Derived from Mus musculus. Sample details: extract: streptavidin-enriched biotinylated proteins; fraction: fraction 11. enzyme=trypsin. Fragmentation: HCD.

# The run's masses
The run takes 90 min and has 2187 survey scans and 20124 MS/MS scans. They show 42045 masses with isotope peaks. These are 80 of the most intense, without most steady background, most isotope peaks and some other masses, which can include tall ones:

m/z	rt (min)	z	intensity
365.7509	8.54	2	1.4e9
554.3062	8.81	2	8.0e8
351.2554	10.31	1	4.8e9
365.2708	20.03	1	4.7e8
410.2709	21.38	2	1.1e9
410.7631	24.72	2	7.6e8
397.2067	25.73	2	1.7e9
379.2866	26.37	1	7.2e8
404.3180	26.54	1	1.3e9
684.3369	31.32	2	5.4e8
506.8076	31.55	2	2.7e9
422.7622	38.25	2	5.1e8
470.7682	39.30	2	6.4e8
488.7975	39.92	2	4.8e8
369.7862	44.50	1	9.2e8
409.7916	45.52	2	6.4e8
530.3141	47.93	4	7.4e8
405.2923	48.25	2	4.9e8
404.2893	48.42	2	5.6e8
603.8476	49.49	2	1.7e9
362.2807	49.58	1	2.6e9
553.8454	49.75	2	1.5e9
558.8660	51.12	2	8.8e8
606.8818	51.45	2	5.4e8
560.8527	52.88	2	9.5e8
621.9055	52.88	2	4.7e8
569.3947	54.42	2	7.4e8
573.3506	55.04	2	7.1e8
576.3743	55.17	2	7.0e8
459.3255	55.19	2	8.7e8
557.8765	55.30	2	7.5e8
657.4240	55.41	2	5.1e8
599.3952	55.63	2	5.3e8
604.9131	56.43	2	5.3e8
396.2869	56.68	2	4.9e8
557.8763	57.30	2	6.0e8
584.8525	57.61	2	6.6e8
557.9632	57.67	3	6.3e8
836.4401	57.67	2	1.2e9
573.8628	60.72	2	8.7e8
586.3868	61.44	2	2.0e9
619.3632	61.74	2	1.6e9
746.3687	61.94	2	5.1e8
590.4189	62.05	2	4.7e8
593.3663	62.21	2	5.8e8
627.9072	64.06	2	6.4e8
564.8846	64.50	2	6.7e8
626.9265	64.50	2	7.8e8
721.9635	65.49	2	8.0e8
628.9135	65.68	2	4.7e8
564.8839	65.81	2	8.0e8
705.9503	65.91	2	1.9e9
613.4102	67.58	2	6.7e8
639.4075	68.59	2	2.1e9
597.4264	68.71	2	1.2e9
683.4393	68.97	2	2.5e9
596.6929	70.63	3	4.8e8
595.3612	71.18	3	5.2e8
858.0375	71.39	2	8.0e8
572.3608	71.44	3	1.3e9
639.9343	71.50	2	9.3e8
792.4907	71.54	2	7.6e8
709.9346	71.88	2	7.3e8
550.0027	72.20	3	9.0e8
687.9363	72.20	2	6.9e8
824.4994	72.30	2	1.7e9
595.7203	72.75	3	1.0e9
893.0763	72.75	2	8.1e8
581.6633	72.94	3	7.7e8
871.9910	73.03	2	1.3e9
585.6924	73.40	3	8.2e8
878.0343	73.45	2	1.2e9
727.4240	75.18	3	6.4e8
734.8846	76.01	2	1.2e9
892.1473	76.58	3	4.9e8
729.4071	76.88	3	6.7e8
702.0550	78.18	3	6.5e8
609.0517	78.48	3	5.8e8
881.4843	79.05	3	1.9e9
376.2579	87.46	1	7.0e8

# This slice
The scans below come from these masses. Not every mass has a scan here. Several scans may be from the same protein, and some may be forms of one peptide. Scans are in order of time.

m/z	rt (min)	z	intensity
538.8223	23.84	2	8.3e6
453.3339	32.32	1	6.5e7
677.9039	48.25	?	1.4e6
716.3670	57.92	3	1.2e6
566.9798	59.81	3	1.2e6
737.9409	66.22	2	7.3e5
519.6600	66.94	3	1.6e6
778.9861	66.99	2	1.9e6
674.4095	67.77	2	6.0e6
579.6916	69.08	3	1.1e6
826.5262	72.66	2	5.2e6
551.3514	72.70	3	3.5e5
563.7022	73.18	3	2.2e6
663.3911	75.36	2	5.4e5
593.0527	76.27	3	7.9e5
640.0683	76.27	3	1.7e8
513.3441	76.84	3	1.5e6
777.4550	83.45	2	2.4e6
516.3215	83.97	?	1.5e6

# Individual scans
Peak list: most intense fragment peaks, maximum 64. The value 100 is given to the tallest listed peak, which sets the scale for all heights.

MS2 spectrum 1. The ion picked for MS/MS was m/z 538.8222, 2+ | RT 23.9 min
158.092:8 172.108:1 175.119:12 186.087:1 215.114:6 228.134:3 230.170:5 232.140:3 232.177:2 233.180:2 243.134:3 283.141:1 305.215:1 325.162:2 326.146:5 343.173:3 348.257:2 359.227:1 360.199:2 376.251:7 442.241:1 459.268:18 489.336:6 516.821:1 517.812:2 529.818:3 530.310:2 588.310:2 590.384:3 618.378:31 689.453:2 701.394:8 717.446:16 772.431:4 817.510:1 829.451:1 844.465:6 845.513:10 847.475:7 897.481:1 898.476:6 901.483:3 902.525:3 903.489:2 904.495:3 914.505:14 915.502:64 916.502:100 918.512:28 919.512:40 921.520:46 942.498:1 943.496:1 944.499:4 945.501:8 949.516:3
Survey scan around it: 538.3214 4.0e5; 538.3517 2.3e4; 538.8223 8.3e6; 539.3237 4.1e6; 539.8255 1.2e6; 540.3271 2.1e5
Top candidate: (+304.21)-ALEVQGR
Confidence in the match: 99%
Protein: ATP synthase F(1) complex catalytic subunit beta, mitochondrial (Atp5f1b, P56480)
Identified fragments: 158.092 = y(1)-NH3; 175.119 = y(1); 215.114 = y(2)-NH3; 232.140 = y(2); 305.215 = whole tag; 343.173 = y(3)-NH3; 348.257 = a(1); 360.199 = y(3); 376.251 = b(1); 442.241 = y(4)-NH3; 459.268 = y(4); 489.336 = b(2); 529.818 = parent-H2O(2+); 530.310 = parent-NH3(2+); 588.310 = y(5); 590.384 = a(3); 618.378 = b(3); 689.453 = a(4); 701.394 = y(6); 717.446 = b(4); 817.510 = a(5); 845.513 = b(5); 902.525 = b(6)

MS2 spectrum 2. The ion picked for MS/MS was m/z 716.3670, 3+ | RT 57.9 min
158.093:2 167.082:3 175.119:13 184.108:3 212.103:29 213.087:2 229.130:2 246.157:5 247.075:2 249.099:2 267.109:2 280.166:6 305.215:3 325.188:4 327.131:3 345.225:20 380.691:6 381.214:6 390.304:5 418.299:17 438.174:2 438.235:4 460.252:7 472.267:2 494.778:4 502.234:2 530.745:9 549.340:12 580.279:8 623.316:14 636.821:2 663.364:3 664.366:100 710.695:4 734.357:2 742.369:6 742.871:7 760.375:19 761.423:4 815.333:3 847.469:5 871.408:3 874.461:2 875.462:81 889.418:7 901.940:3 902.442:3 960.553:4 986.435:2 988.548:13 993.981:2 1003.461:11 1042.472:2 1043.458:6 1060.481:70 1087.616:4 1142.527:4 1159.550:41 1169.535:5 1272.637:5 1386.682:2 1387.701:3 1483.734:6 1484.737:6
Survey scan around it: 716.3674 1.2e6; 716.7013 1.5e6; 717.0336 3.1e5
Top candidate: (+304.21)-IMDPNIVGNEHYDVAR
Confidence in the match: 99%
Protein: ATP synthase F(1) complex catalytic subunit beta, mitochondrial (Atp5f1b, P56480)
Identified fragments: 158.093 = y(1)-NH3; 175.119 = y(1); 184.108 = internal PN-CO; 212.103 = internal PN; 213.087 = internal DP; 229.130 = y(2)-NH3; 246.157 = y(2); 247.075 = internal MD; 249.099 = internal EH-H2O; 267.109 = internal EH; 305.215 = whole tag; 325.188 = internal PNI; 327.131 = internal DPN; 345.225 = y(3); 380.691 = y(6)(2+); 390.304 = a(1); 418.299 = b(1); 438.174 = internal GNEH; 460.252 = y(4); 502.234 = y(8)(2+); 530.745 = y(9)(2+); 549.340 = b(2); 580.279 = y(10)(2+); 623.316 = y(5); 636.821 = y(11)(2+); 664.366 = b(3); 710.695 = parent-NH3(3+); 742.369 = y(13)(2+); 742.871 = y(13)(2+) isotope; 760.375 = y(6); 761.423 = b(4); 847.469 = a(5); 871.408 = y(7)-H2O; 875.462 = b(5); 889.418 = y(7); 901.940 = b(13)(2+); 902.442 = b(13)(2+) isotope; 960.553 = a(6); 986.435 = y(8)-NH3; 988.548 = b(6); 1003.461 = y(8); 1042.472 = y(9)-H2O; 1043.458 = y(9)-NH3; 1060.481 = y(9); 1087.616 = b(7); 1142.527 = y(10)-NH3; 1159.550 = y(10); 1272.637 = y(11); 1386.682 = y(12); 1483.734 = y(13); 1484.737 = y(13) isotope

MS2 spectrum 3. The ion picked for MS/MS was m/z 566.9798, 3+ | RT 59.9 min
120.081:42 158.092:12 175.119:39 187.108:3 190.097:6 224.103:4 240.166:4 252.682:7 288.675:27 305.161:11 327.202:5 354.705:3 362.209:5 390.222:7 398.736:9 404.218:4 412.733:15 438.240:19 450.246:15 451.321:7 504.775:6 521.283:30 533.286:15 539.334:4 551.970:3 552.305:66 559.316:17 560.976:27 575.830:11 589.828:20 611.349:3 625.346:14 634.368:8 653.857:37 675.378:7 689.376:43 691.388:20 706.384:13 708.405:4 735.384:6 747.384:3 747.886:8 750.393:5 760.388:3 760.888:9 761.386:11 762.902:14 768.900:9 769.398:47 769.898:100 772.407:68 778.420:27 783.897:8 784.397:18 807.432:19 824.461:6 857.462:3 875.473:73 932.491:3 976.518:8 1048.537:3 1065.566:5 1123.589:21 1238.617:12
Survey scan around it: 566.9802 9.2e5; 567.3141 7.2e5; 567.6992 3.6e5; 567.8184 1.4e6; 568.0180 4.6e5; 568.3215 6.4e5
Top candidate: (+304.21)-RDFTPSGIAGAFR
Confidence in the match: 99%
Protein: ATP synthase F(0) complex subunit f, mitochondrial (Atp5mf, P56135)
Identified fragments: 120.081 = F immonium; 158.092 = y(1)-NH3; 175.119 = y(1); 288.675 = b(2)(2+); 305.161 = y(2)-NH3; 362.209 = b(3)(2+); 404.218 = b(4)-NH3(2+); 412.733 = b(4)(2+); 438.240 = y(9)(2+); 450.246 = y(4); 504.775 = b(6)(2+); 521.283 = y(5); 533.286 = b(7)(2+); 559.316 = b(2)-NH3; 560.976 = parent-H2O(3+); 589.828 = b(8)(2+); 625.346 = b(9)(2+); 634.368 = y(6); 653.857 = b(10)(2+); 689.376 = b(11)(2+); 691.388 = y(7); 706.384 = b(3)-NH3; 778.420 = y(8); 807.432 = b(4)-NH3; 824.461 = b(4); 857.462 = y(9)-H2O; 875.473 = y(9); 976.518 = y(10); 1048.537 = b(7)-NH3; 1065.566 = b(7); 1123.589 = y(11); 1238.617 = y(12)

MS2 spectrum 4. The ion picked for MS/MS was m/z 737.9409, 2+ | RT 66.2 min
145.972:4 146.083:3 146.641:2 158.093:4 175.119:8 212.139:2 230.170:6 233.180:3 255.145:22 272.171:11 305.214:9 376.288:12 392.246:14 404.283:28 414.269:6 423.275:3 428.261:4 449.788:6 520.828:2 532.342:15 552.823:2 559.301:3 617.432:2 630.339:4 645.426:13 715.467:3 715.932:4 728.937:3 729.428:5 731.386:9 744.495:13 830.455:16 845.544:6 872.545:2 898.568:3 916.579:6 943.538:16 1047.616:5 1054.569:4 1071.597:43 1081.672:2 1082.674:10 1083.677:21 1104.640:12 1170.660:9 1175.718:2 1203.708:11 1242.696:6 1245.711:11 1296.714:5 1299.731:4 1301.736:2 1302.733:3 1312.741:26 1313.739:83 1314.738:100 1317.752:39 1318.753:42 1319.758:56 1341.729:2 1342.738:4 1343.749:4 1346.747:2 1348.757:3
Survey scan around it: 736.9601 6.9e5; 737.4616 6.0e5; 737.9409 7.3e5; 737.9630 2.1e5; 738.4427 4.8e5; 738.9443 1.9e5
Top candidate: (+304.21)-VQIVTAMGVPR
Confidence in the match: 99%
Protein: NFX1-type zinc finger-containing protein 1 (Znfx1, Q8R151)
Identified fragments: 158.093 = y(1)-NH3; 175.119 = y(1); 255.145 = y(2)-NH3; 272.171 = y(2); 305.214 = whole tag; 376.288 = a(1); 404.283 = b(1); 428.261 = y(4); 532.342 = b(2); 559.301 = y(5); 617.432 = a(3); 630.339 = y(6); 645.426 = b(3); 728.937 = parent-H2O(2+); 729.428 = parent-NH3(2+); 731.386 = y(7); 744.495 = b(4); 830.455 = y(8); 845.544 = b(5); 898.568 = b(6)-H2O; 916.579 = b(6); 943.538 = y(9); 1047.616 = b(7); 1054.569 = y(10)-NH3; 1071.597 = y(10); 1104.640 = b(8); 1175.718 = a(9); 1203.708 = b(9)

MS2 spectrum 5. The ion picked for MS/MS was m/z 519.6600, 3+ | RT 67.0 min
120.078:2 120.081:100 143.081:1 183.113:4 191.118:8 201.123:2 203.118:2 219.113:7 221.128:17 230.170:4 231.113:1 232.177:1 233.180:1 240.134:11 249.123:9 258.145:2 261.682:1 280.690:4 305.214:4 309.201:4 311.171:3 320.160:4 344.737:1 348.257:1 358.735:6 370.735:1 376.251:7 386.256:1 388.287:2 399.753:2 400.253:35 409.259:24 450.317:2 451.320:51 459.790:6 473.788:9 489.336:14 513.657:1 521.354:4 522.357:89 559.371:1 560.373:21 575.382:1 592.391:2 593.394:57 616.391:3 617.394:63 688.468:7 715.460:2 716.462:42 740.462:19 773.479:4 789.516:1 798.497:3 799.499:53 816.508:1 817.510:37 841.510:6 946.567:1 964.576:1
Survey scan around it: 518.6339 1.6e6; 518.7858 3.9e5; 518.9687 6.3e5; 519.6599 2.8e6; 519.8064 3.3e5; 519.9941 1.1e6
Top candidate: (+304.21)-ALAGVTFAAK(+304.21)
Confidence in the match: 99%
Protein: BAR/IMD domain-containing adapter protein 2 (Baiap2, Q8BKX1)
Identified fragments: 120.081 = F immonium; 143.081 = internal AA; 183.113 = internal VT-H2O; 191.118 = internal FA-CO; 201.123 = internal VT; 219.113 = internal FA; 221.128 = internal TF-CO; 231.113 = internal TF-H2O; 240.134 = internal GVT-H2O; 249.123 = internal TF; 258.145 = internal GVT; 261.682 = y(2)(2+); 305.214 = whole tag; 320.160 = internal TFA; 348.257 = a(1); 370.735 = y(4)(2+); 376.251 = b(1); 451.320 = y(1); 489.336 = b(2); 513.657 = parent-H2O(3+); 522.357 = y(2); 560.373 = b(3); 575.382 = y(3)-H2O; 593.394 = y(3); 617.394 = b(4); 688.468 = a(5); 716.462 = b(5); 740.462 = y(4); 789.516 = a(6); 799.499 = b(6)-H2O; 817.510 = b(6); 841.510 = y(5); 946.567 = b(7)-H2O; 964.576 = b(7)

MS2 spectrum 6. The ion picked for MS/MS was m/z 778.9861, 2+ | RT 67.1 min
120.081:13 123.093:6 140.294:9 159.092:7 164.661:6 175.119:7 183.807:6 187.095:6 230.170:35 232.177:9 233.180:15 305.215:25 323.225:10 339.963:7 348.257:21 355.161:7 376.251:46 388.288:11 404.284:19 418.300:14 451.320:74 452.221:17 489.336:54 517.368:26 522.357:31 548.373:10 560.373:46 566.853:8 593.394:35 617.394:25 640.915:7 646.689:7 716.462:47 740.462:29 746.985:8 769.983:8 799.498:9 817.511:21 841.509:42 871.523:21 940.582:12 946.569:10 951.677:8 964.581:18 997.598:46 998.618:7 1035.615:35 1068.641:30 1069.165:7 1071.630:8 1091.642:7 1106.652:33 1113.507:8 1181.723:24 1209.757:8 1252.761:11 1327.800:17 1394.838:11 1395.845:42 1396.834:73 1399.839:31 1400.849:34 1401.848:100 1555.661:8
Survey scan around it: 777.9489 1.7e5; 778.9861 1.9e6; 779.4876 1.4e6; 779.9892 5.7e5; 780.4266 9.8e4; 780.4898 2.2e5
Same neutral mass as scan 5, in a different charge state and at about the same time. The peaks in common include scan 5's b(5), b(6), b(7), y(1), y(2), y(3), y(4) and y(5).
Top candidate: (+304.21)-ALAGVTFAAK(+304.21)
Confidence in the match: 99%
Protein: BAR/IMD domain-containing adapter protein 2 (Baiap2, Q8BKX1)
Identified fragments: 120.081 = F immonium; 305.215 = whole tag; 348.257 = a(1); 376.251 = b(1); 451.320 = y(1); 489.336 = b(2); 522.357 = y(2); 560.373 = b(3); 593.394 = y(3); 617.394 = b(4); 716.462 = b(5); 740.462 = y(4); 769.983 = parent-H2O(2+); 799.498 = b(6)-H2O; 817.511 = b(6); 841.509 = y(5); 940.582 = y(6); 946.569 = b(7)-H2O; 964.581 = b(7); 997.598 = y(7); 1035.615 = b(8); 1068.641 = y(8); 1106.652 = b(9); 1181.723 = y(9)

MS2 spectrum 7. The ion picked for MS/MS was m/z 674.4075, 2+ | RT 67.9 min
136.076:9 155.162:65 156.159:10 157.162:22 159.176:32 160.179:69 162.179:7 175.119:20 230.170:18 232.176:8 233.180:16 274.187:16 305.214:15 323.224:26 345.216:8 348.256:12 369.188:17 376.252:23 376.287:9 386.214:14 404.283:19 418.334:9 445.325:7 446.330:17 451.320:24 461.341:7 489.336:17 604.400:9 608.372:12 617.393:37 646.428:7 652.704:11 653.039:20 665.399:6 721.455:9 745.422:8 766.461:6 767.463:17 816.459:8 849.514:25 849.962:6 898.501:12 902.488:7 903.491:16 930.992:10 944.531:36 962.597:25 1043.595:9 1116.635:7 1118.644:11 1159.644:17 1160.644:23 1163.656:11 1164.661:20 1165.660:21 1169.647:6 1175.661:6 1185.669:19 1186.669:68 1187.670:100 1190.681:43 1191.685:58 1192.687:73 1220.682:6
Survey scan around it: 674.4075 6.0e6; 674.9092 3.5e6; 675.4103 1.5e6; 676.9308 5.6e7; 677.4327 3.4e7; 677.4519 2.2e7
Top candidate: (+304.21)-VGFLQIPNR
Confidence in the match: 90%
Protein: NFX1-type zinc finger-containing protein 1 (Znfx1, Q8R151)
Identified fragments: 175.119 = y(1); 305.214 = whole tag; 369.188 = y(3)-NH3; 376.287 = a(1); 386.214 = y(3); 404.283 = b(1); 608.372 = b(3); 665.399 = parent-H2O(2+); 721.455 = b(4); 849.514 = b(5); 944.531 = y(8); 962.597 = b(6)

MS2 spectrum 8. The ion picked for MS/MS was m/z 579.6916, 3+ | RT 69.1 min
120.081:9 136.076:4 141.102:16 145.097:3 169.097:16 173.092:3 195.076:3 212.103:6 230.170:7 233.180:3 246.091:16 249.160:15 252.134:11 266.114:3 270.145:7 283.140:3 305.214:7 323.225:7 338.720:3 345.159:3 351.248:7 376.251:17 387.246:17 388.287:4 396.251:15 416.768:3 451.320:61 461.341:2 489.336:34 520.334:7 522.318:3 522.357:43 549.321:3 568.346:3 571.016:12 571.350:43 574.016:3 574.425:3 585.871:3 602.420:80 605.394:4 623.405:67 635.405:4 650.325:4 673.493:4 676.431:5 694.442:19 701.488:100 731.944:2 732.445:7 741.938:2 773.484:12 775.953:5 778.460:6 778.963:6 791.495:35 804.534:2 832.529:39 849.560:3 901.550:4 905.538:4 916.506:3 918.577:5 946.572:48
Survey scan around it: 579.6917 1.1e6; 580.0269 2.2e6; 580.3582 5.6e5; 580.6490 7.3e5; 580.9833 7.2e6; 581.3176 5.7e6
Top candidate: (+304.21)-AILVMNPATAK(+304.21)
Confidence in the match: 99%
Protein: Glutamate receptor ionotropic, delta-2 (Grid2, Q61625)
Identified fragments: 141.102 = internal PA-CO; 145.097 = internal AT-CO; 169.097 = internal PA; 173.092 = internal AT; 212.103 = internal NP; 246.091 = internal MN; 252.134 = internal PAT-H2O; 270.145 = internal PAT; 283.140 = internal NPA; 305.214 = whole tag; 338.720 = y(4)-H2O(2+); 345.159 = internal VMN; 376.251 = b(1); 387.246 = y(5)-H2O(2+); 396.251 = y(5)(2+); 451.320 = y(1); 461.341 = a(2); 489.336 = b(2); 522.357 = y(2); 574.016 = parent-NH3(3+); 574.425 = a(3); 602.420 = b(3); 605.394 = y(3)-H2O; 623.405 = y(3); 673.493 = a(4); 676.431 = y(4)-H2O; 694.442 = y(4); 701.488 = b(4); 773.484 = y(5)-H2O; 791.495 = y(5); 804.534 = a(5); 832.529 = b(5); 905.538 = y(6); 918.577 = a(6); 946.572 = b(6)

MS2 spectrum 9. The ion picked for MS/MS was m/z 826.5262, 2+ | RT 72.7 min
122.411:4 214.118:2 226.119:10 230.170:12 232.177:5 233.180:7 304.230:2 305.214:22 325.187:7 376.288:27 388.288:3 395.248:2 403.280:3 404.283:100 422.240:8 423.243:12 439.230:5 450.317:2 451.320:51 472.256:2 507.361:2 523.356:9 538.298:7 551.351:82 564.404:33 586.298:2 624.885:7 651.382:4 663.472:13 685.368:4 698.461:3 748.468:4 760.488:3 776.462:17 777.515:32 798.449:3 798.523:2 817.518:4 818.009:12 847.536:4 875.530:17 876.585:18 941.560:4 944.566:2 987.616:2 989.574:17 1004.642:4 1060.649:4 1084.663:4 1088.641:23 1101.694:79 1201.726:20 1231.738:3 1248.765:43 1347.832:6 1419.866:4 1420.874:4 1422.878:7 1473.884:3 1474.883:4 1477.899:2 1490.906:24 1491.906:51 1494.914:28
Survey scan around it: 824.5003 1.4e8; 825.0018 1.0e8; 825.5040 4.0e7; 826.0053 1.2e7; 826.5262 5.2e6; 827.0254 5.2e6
Top candidate: (+304.21)-VFPQVNVIK(+304.21)
Confidence in the match: 99%
Protein: Alpha-N-acetylglucosaminidase (Naglu, O88325)
Identified fragments: 214.118 = internal VN; 226.119 = internal PQ; 305.214 = whole tag; 325.187 = internal PQV; 376.288 = a(1); 404.283 = b(1); 439.230 = internal PQVN; 451.320 = y(1); 472.256 = internal FPQV; 523.356 = a(2); 538.298 = internal PQVNV; 551.351 = b(2); 564.404 = y(2); 624.885 = y(8)(2+); 651.382 = internal PQVNVI; 663.472 = y(3); 748.468 = a(4); 760.488 = y(4)-NH3; 776.462 = b(4); 777.515 = y(4); 817.518 = parent-H2O(2+); 818.009 = parent-NH3(2+); 847.536 = a(5); 875.530 = b(5); 876.585 = y(5); 987.616 = y(6)-NH3; 989.574 = b(6); 1004.642 = y(6); 1060.649 = a(7); 1084.663 = y(7)-NH3; 1088.641 = b(7); 1101.694 = y(7); 1201.726 = b(8); 1231.738 = y(8)-NH3; 1248.765 = y(8)

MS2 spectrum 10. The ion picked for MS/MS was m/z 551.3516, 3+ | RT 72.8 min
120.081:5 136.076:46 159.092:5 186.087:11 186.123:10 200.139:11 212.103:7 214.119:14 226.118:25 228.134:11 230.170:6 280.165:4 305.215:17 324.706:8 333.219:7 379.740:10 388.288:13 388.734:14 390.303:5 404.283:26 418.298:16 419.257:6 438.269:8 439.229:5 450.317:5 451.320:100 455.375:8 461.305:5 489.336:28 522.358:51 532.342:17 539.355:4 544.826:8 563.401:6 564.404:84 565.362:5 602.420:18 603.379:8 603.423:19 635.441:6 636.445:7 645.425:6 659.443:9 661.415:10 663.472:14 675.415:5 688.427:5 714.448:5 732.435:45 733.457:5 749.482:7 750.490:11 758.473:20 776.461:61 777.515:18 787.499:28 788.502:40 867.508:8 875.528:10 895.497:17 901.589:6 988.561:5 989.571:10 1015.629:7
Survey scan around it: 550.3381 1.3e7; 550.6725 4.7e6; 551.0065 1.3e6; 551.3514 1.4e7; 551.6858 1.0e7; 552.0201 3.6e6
The same neutral mass as scan 9, in a different charge state and at about the same time. The peaks in common include that scan's b(1), b(4), b(5), b(6), y(1), y(2), y(3) and y(4).
Top candidate: (+304.21)-VFPQVNVIK(+304.21)
Confidence in the match: 99%
Protein: Alpha-N-acetylglucosaminidase (Naglu, O88325)
Identified fragments: 120.081 = F immonium; 305.215 = whole tag; 404.283 = b(1); 439.229 = internal PQVN; 451.320 = y(1); 564.404 = y(2); 663.472 = y(3); 776.461 = b(4); 777.515 = y(4); 875.528 = b(5); 989.571 = b(6)

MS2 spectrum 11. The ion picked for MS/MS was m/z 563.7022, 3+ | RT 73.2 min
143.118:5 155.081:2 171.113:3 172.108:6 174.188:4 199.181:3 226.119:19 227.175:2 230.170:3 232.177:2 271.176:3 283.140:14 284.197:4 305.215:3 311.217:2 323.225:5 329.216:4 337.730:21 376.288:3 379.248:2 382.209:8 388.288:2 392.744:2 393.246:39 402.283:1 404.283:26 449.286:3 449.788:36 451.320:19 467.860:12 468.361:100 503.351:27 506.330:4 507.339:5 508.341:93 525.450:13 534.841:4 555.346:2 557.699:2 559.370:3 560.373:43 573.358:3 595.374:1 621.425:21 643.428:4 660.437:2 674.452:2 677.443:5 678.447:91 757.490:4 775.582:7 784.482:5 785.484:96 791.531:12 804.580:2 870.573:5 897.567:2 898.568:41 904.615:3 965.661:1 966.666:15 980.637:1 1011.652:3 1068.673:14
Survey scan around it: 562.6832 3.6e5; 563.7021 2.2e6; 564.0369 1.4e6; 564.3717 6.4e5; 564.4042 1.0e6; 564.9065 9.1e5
Top candidate: (+304.21)-VVGPQLIGIGK(+304.21)
Confidence in the match: 99%
Protein: Intraflagellar transport protein 172 homolog (Ift172, Q6VH22)
Identified fragments: 143.118 = internal IG-CO; 155.081 = internal GP; 171.113 = internal IG; 199.181 = internal LI-CO; 226.119 = internal PQ; 227.175 = internal LI; 283.140 = internal GPQ; 284.197 = internal LIG; 305.215 = whole tag; 311.217 = y(3)(2+); 376.288 = a(1); 382.209 = internal VGPQ; 404.283 = b(1); 451.320 = y(1); 503.351 = b(2); 508.341 = y(2); 557.699 = parent-H2O(3+); 560.373 = b(3); 621.425 = y(3); 660.437 = y(4)-H2O; 678.447 = y(4); 757.490 = a(5); 785.484 = b(5); 791.531 = y(5); 870.573 = a(6); 898.568 = b(6); 904.615 = y(6); 1011.652 = b(7); 1068.673 = b(8)

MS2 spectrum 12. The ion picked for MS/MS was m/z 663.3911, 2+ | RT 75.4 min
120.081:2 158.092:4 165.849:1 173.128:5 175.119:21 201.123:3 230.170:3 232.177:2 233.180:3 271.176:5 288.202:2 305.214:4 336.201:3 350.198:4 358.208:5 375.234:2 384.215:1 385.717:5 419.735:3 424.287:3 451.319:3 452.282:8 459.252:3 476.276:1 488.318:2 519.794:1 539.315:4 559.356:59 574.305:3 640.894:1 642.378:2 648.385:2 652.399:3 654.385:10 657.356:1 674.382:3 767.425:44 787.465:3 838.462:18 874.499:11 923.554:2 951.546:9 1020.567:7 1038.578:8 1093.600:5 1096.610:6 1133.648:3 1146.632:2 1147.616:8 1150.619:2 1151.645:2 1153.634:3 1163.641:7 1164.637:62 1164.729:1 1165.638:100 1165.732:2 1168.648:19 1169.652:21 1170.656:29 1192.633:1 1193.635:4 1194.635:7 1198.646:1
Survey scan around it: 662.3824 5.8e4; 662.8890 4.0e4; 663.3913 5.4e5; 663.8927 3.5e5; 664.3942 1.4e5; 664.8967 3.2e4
Top candidate: (+304.21)-FSLDALSLR
Confidence in the match: 99%
Protein: Cytoplasmic dynein 1 light intermediate chain 1 (Dync1li1, Q8R1Q8)
Identified fragments: 120.081 = F immonium; 158.092 = y(1)-NH3; 173.128 = internal SL-CO; 175.119 = y(1); 201.123 = internal SL; 271.176 = y(2)-NH3; 288.202 = y(2); 305.214 = whole tag; 358.208 = y(3)-NH3; 375.234 = y(3); 424.287 = a(1); 452.282 = b(1); 488.318 = y(4); 539.315 = b(2); 559.356 = y(5); 652.399 = b(3); 654.385 = parent-H2O(2+); 657.356 = y(6)-NH3; 674.382 = y(6); 767.425 = b(4); 787.465 = y(7); 838.462 = b(5); 874.499 = y(8); 923.554 = a(6); 951.546 = b(6); 1020.567 = b(7)-H2O; 1038.578 = b(7); 1133.648 = b(8)-H2O

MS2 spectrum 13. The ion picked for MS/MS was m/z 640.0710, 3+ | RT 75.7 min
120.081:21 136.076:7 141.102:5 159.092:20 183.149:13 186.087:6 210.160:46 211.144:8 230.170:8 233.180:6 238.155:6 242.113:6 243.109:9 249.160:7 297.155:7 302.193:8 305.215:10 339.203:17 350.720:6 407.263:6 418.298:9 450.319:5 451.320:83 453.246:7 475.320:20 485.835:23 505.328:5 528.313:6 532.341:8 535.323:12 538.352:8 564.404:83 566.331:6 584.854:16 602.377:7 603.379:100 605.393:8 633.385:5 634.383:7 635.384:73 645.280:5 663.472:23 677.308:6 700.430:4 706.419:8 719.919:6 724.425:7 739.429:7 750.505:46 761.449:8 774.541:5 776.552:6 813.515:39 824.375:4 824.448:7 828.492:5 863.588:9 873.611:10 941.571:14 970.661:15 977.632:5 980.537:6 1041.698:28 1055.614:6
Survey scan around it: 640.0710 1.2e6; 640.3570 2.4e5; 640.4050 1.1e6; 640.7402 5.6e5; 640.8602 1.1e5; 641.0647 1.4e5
Top candidate: (+304.21)-GIQPLQNLSVLK(+304.21)
Confidence in the match: 99%
Protein: Maleylacetoacetate isomerase (Gstz1, Q9WVL0)
Identified fragments: 183.149 = internal PL-CO; 211.144 = internal PL; 243.109 = internal QN; 305.215 = whole tag; 339.203 = internal IQP; 451.320 = y(1); 453.246 = internal PLQN; 475.320 = b(2); 564.404 = y(2); 566.331 = internal PLQNL; 603.379 = b(3); 663.472 = y(3); 700.430 = b(4); 750.505 = y(4); 813.515 = b(5); 863.588 = y(5); 941.571 = b(6); 977.632 = y(6); 1055.614 = b(7)

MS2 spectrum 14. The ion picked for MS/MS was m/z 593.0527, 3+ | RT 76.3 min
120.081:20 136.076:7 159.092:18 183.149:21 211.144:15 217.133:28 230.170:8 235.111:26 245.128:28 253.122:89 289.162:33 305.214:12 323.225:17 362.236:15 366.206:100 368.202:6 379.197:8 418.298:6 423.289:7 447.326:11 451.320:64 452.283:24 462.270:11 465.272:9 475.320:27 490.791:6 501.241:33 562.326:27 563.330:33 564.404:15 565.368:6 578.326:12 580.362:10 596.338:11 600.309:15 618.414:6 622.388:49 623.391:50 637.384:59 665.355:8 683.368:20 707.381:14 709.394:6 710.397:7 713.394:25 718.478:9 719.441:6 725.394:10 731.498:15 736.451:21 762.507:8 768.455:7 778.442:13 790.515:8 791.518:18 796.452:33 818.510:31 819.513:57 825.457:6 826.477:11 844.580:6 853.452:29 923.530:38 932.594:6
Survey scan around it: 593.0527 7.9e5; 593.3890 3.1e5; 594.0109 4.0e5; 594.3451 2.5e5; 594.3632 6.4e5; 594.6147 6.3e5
Top candidate: (+304.21)-VTLLLQSPAVK(+304.21)
Confidence in the match: 55%
Other candidates: something else [45%]
Protein: E3 ubiquitin-protein ligase HECW1 (Hecw1, Q8K4P8), if the peptide is right
Identified fragments: 305.214 = whole tag; 451.320 = y(1); 618.414 = b(3); 718.478 = y(4); 731.498 = b(4); 844.580 = b(5)

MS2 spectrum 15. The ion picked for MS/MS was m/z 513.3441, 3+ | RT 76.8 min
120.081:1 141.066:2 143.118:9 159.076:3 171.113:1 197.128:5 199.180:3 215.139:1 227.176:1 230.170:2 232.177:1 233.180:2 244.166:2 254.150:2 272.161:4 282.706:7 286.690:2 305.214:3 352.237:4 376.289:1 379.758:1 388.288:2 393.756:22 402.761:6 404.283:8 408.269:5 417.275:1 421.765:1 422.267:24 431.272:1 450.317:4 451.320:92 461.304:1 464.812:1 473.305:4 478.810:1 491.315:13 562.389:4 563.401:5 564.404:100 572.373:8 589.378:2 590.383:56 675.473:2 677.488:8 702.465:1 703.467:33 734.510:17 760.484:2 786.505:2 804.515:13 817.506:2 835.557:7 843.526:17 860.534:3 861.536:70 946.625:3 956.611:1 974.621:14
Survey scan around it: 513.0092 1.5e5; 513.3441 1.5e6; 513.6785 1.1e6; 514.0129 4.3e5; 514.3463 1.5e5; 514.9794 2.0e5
Top candidate: (+304.21)-VSVLTGIIK(+304.21)
Confidence in the match: 99%
Protein: Vacuolar protein sorting-associated protein 51 homolog (Vps51, Q3UVL4)
Identified fragments: 141.066 = internal TG-H2O; 143.118 = internal GI-CO; 159.076 = internal TG; 171.113 = internal GI; 197.128 = internal LT-H2O; 199.180 = internal II-CO; 215.139 = internal LT; 227.176 = internal II; 254.150 = internal LTG-H2O; 272.161 = internal LTG; 282.706 = y(2)(2+); 305.214 = whole tag; 376.289 = a(1); 404.283 = b(1); 451.320 = y(1); 473.305 = b(2)-H2O; 491.315 = b(2); 562.389 = a(3); 564.404 = y(2); 572.373 = b(3)-H2O; 590.383 = b(3); 675.473 = a(4); 677.488 = y(3); 703.467 = b(4); 734.510 = y(4); 786.505 = b(5)-H2O; 804.515 = b(5); 835.557 = y(5); 843.526 = b(6)-H2O; 861.536 = b(6); 946.625 = a(7); 956.611 = b(7)-H2O; 974.621 = b(7)

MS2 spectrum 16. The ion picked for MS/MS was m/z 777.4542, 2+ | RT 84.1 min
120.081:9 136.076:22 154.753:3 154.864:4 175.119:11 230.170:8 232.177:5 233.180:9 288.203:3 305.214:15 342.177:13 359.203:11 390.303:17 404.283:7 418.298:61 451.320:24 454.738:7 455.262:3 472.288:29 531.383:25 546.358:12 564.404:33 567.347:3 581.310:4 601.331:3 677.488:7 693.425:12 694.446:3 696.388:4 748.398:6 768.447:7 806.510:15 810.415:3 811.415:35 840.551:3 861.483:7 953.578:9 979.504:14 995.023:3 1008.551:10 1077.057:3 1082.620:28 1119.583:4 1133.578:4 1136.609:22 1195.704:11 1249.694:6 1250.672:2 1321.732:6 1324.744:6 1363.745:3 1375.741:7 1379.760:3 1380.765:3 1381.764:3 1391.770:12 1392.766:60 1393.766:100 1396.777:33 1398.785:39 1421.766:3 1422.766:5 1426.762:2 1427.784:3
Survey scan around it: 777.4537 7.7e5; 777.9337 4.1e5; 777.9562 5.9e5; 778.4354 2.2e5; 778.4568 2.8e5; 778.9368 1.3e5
Top candidate: (+304.21)-LQFLFELPSR
Confidence in the match: 99%
Protein: Vacuolar protein sorting-associated protein 51 homolog (Vps51, Q3UVL4)
Identified fragments: 120.081 = F immonium; 175.119 = y(1); 305.214 = whole tag; 342.177 = y(3)-NH3; 359.203 = y(3); 390.303 = a(1); 418.298 = b(1); 455.262 = y(4)-NH3; 472.288 = y(4); 546.358 = b(2); 601.331 = y(5); 693.425 = b(3); 748.398 = y(6); 768.447 = parent-H2O(2+); 806.510 = b(4); 861.483 = y(7); 953.578 = b(5); 1008.551 = y(8); 1082.620 = b(6); 1119.583 = y(9)-NH3; 1136.609 = y(9); 1195.704 = b(7)

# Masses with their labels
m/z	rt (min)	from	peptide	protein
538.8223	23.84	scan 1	(+304.21)-ALEVQGR	Atp5f1b
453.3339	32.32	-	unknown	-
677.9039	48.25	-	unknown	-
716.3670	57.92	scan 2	(+304.21)-IMDPNIVGNEHYDVAR	Atp5f1b
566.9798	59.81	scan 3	(+304.21)-RDFTPSGIAGAFR	Atp5mf
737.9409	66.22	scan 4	(+304.21)-VQIVTAMGVPR	Znfx1
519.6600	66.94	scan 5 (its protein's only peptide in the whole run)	(+304.21)-ALAGVTFAAK(+304.21)	Baiap2 (rests on one peptide)
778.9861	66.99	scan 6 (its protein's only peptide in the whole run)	(+304.21)-ALAGVTFAAK(+304.21)	Baiap2 (rests on one peptide)
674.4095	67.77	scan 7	(+304.21)-VGFLQIPNR	Znfx1
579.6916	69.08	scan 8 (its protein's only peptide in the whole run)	(+304.21)-AILVMNPATAK(+304.21)	Grid2 (rests on one peptide)
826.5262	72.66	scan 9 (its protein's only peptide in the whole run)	(+304.21)-VFPQVNVIK(+304.21)	Naglu (rests on one peptide)
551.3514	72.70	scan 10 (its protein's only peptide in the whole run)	(+304.21)-VFPQVNVIK(+304.21)	Naglu (rests on one peptide)
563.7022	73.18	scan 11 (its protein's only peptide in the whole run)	(+304.21)-VVGPQLIGIGK(+304.21)	Ift172 (rests on one peptide)
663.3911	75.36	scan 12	(+304.21)-FSLDALSLR	Dync1li1
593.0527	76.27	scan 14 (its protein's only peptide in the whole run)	(+304.21)-VTLLLQSPAVK(+304.21) (uncertain)	Hecw1, if the peptide is right (rests on one peptide)
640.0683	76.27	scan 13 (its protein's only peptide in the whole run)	(+304.21)-GIQPLQNLSVLK(+304.21)	Gstz1 (rests on one peptide)
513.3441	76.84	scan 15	(+304.21)-VSVLTGIIK(+304.21)	Vps51
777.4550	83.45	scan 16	(+304.21)-LQFLFELPSR	Vps51
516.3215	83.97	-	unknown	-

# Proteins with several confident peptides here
- Scans 1 and 2: 2 peptides of ATP synthase F(1) complex catalytic subunit beta, mitochondrial (Atp5f1b, P56480). These scans cover residues 85-91 and 407-422 of its 529 residues.
- Scans 4 and 7: 2 peptides of NFX1-type zinc finger-containing protein 1 (Znfx1, Q8R151). These scans cover residues 1201-1209 and 1824-1834 of its 1909 residues.
- Scans 15 and 16: 2 peptides of Vacuolar protein sorting-associated protein 51 homolog (Vps51, Q3UVL4). These scans cover residues 177-186 and 697-705 of its 782 residues.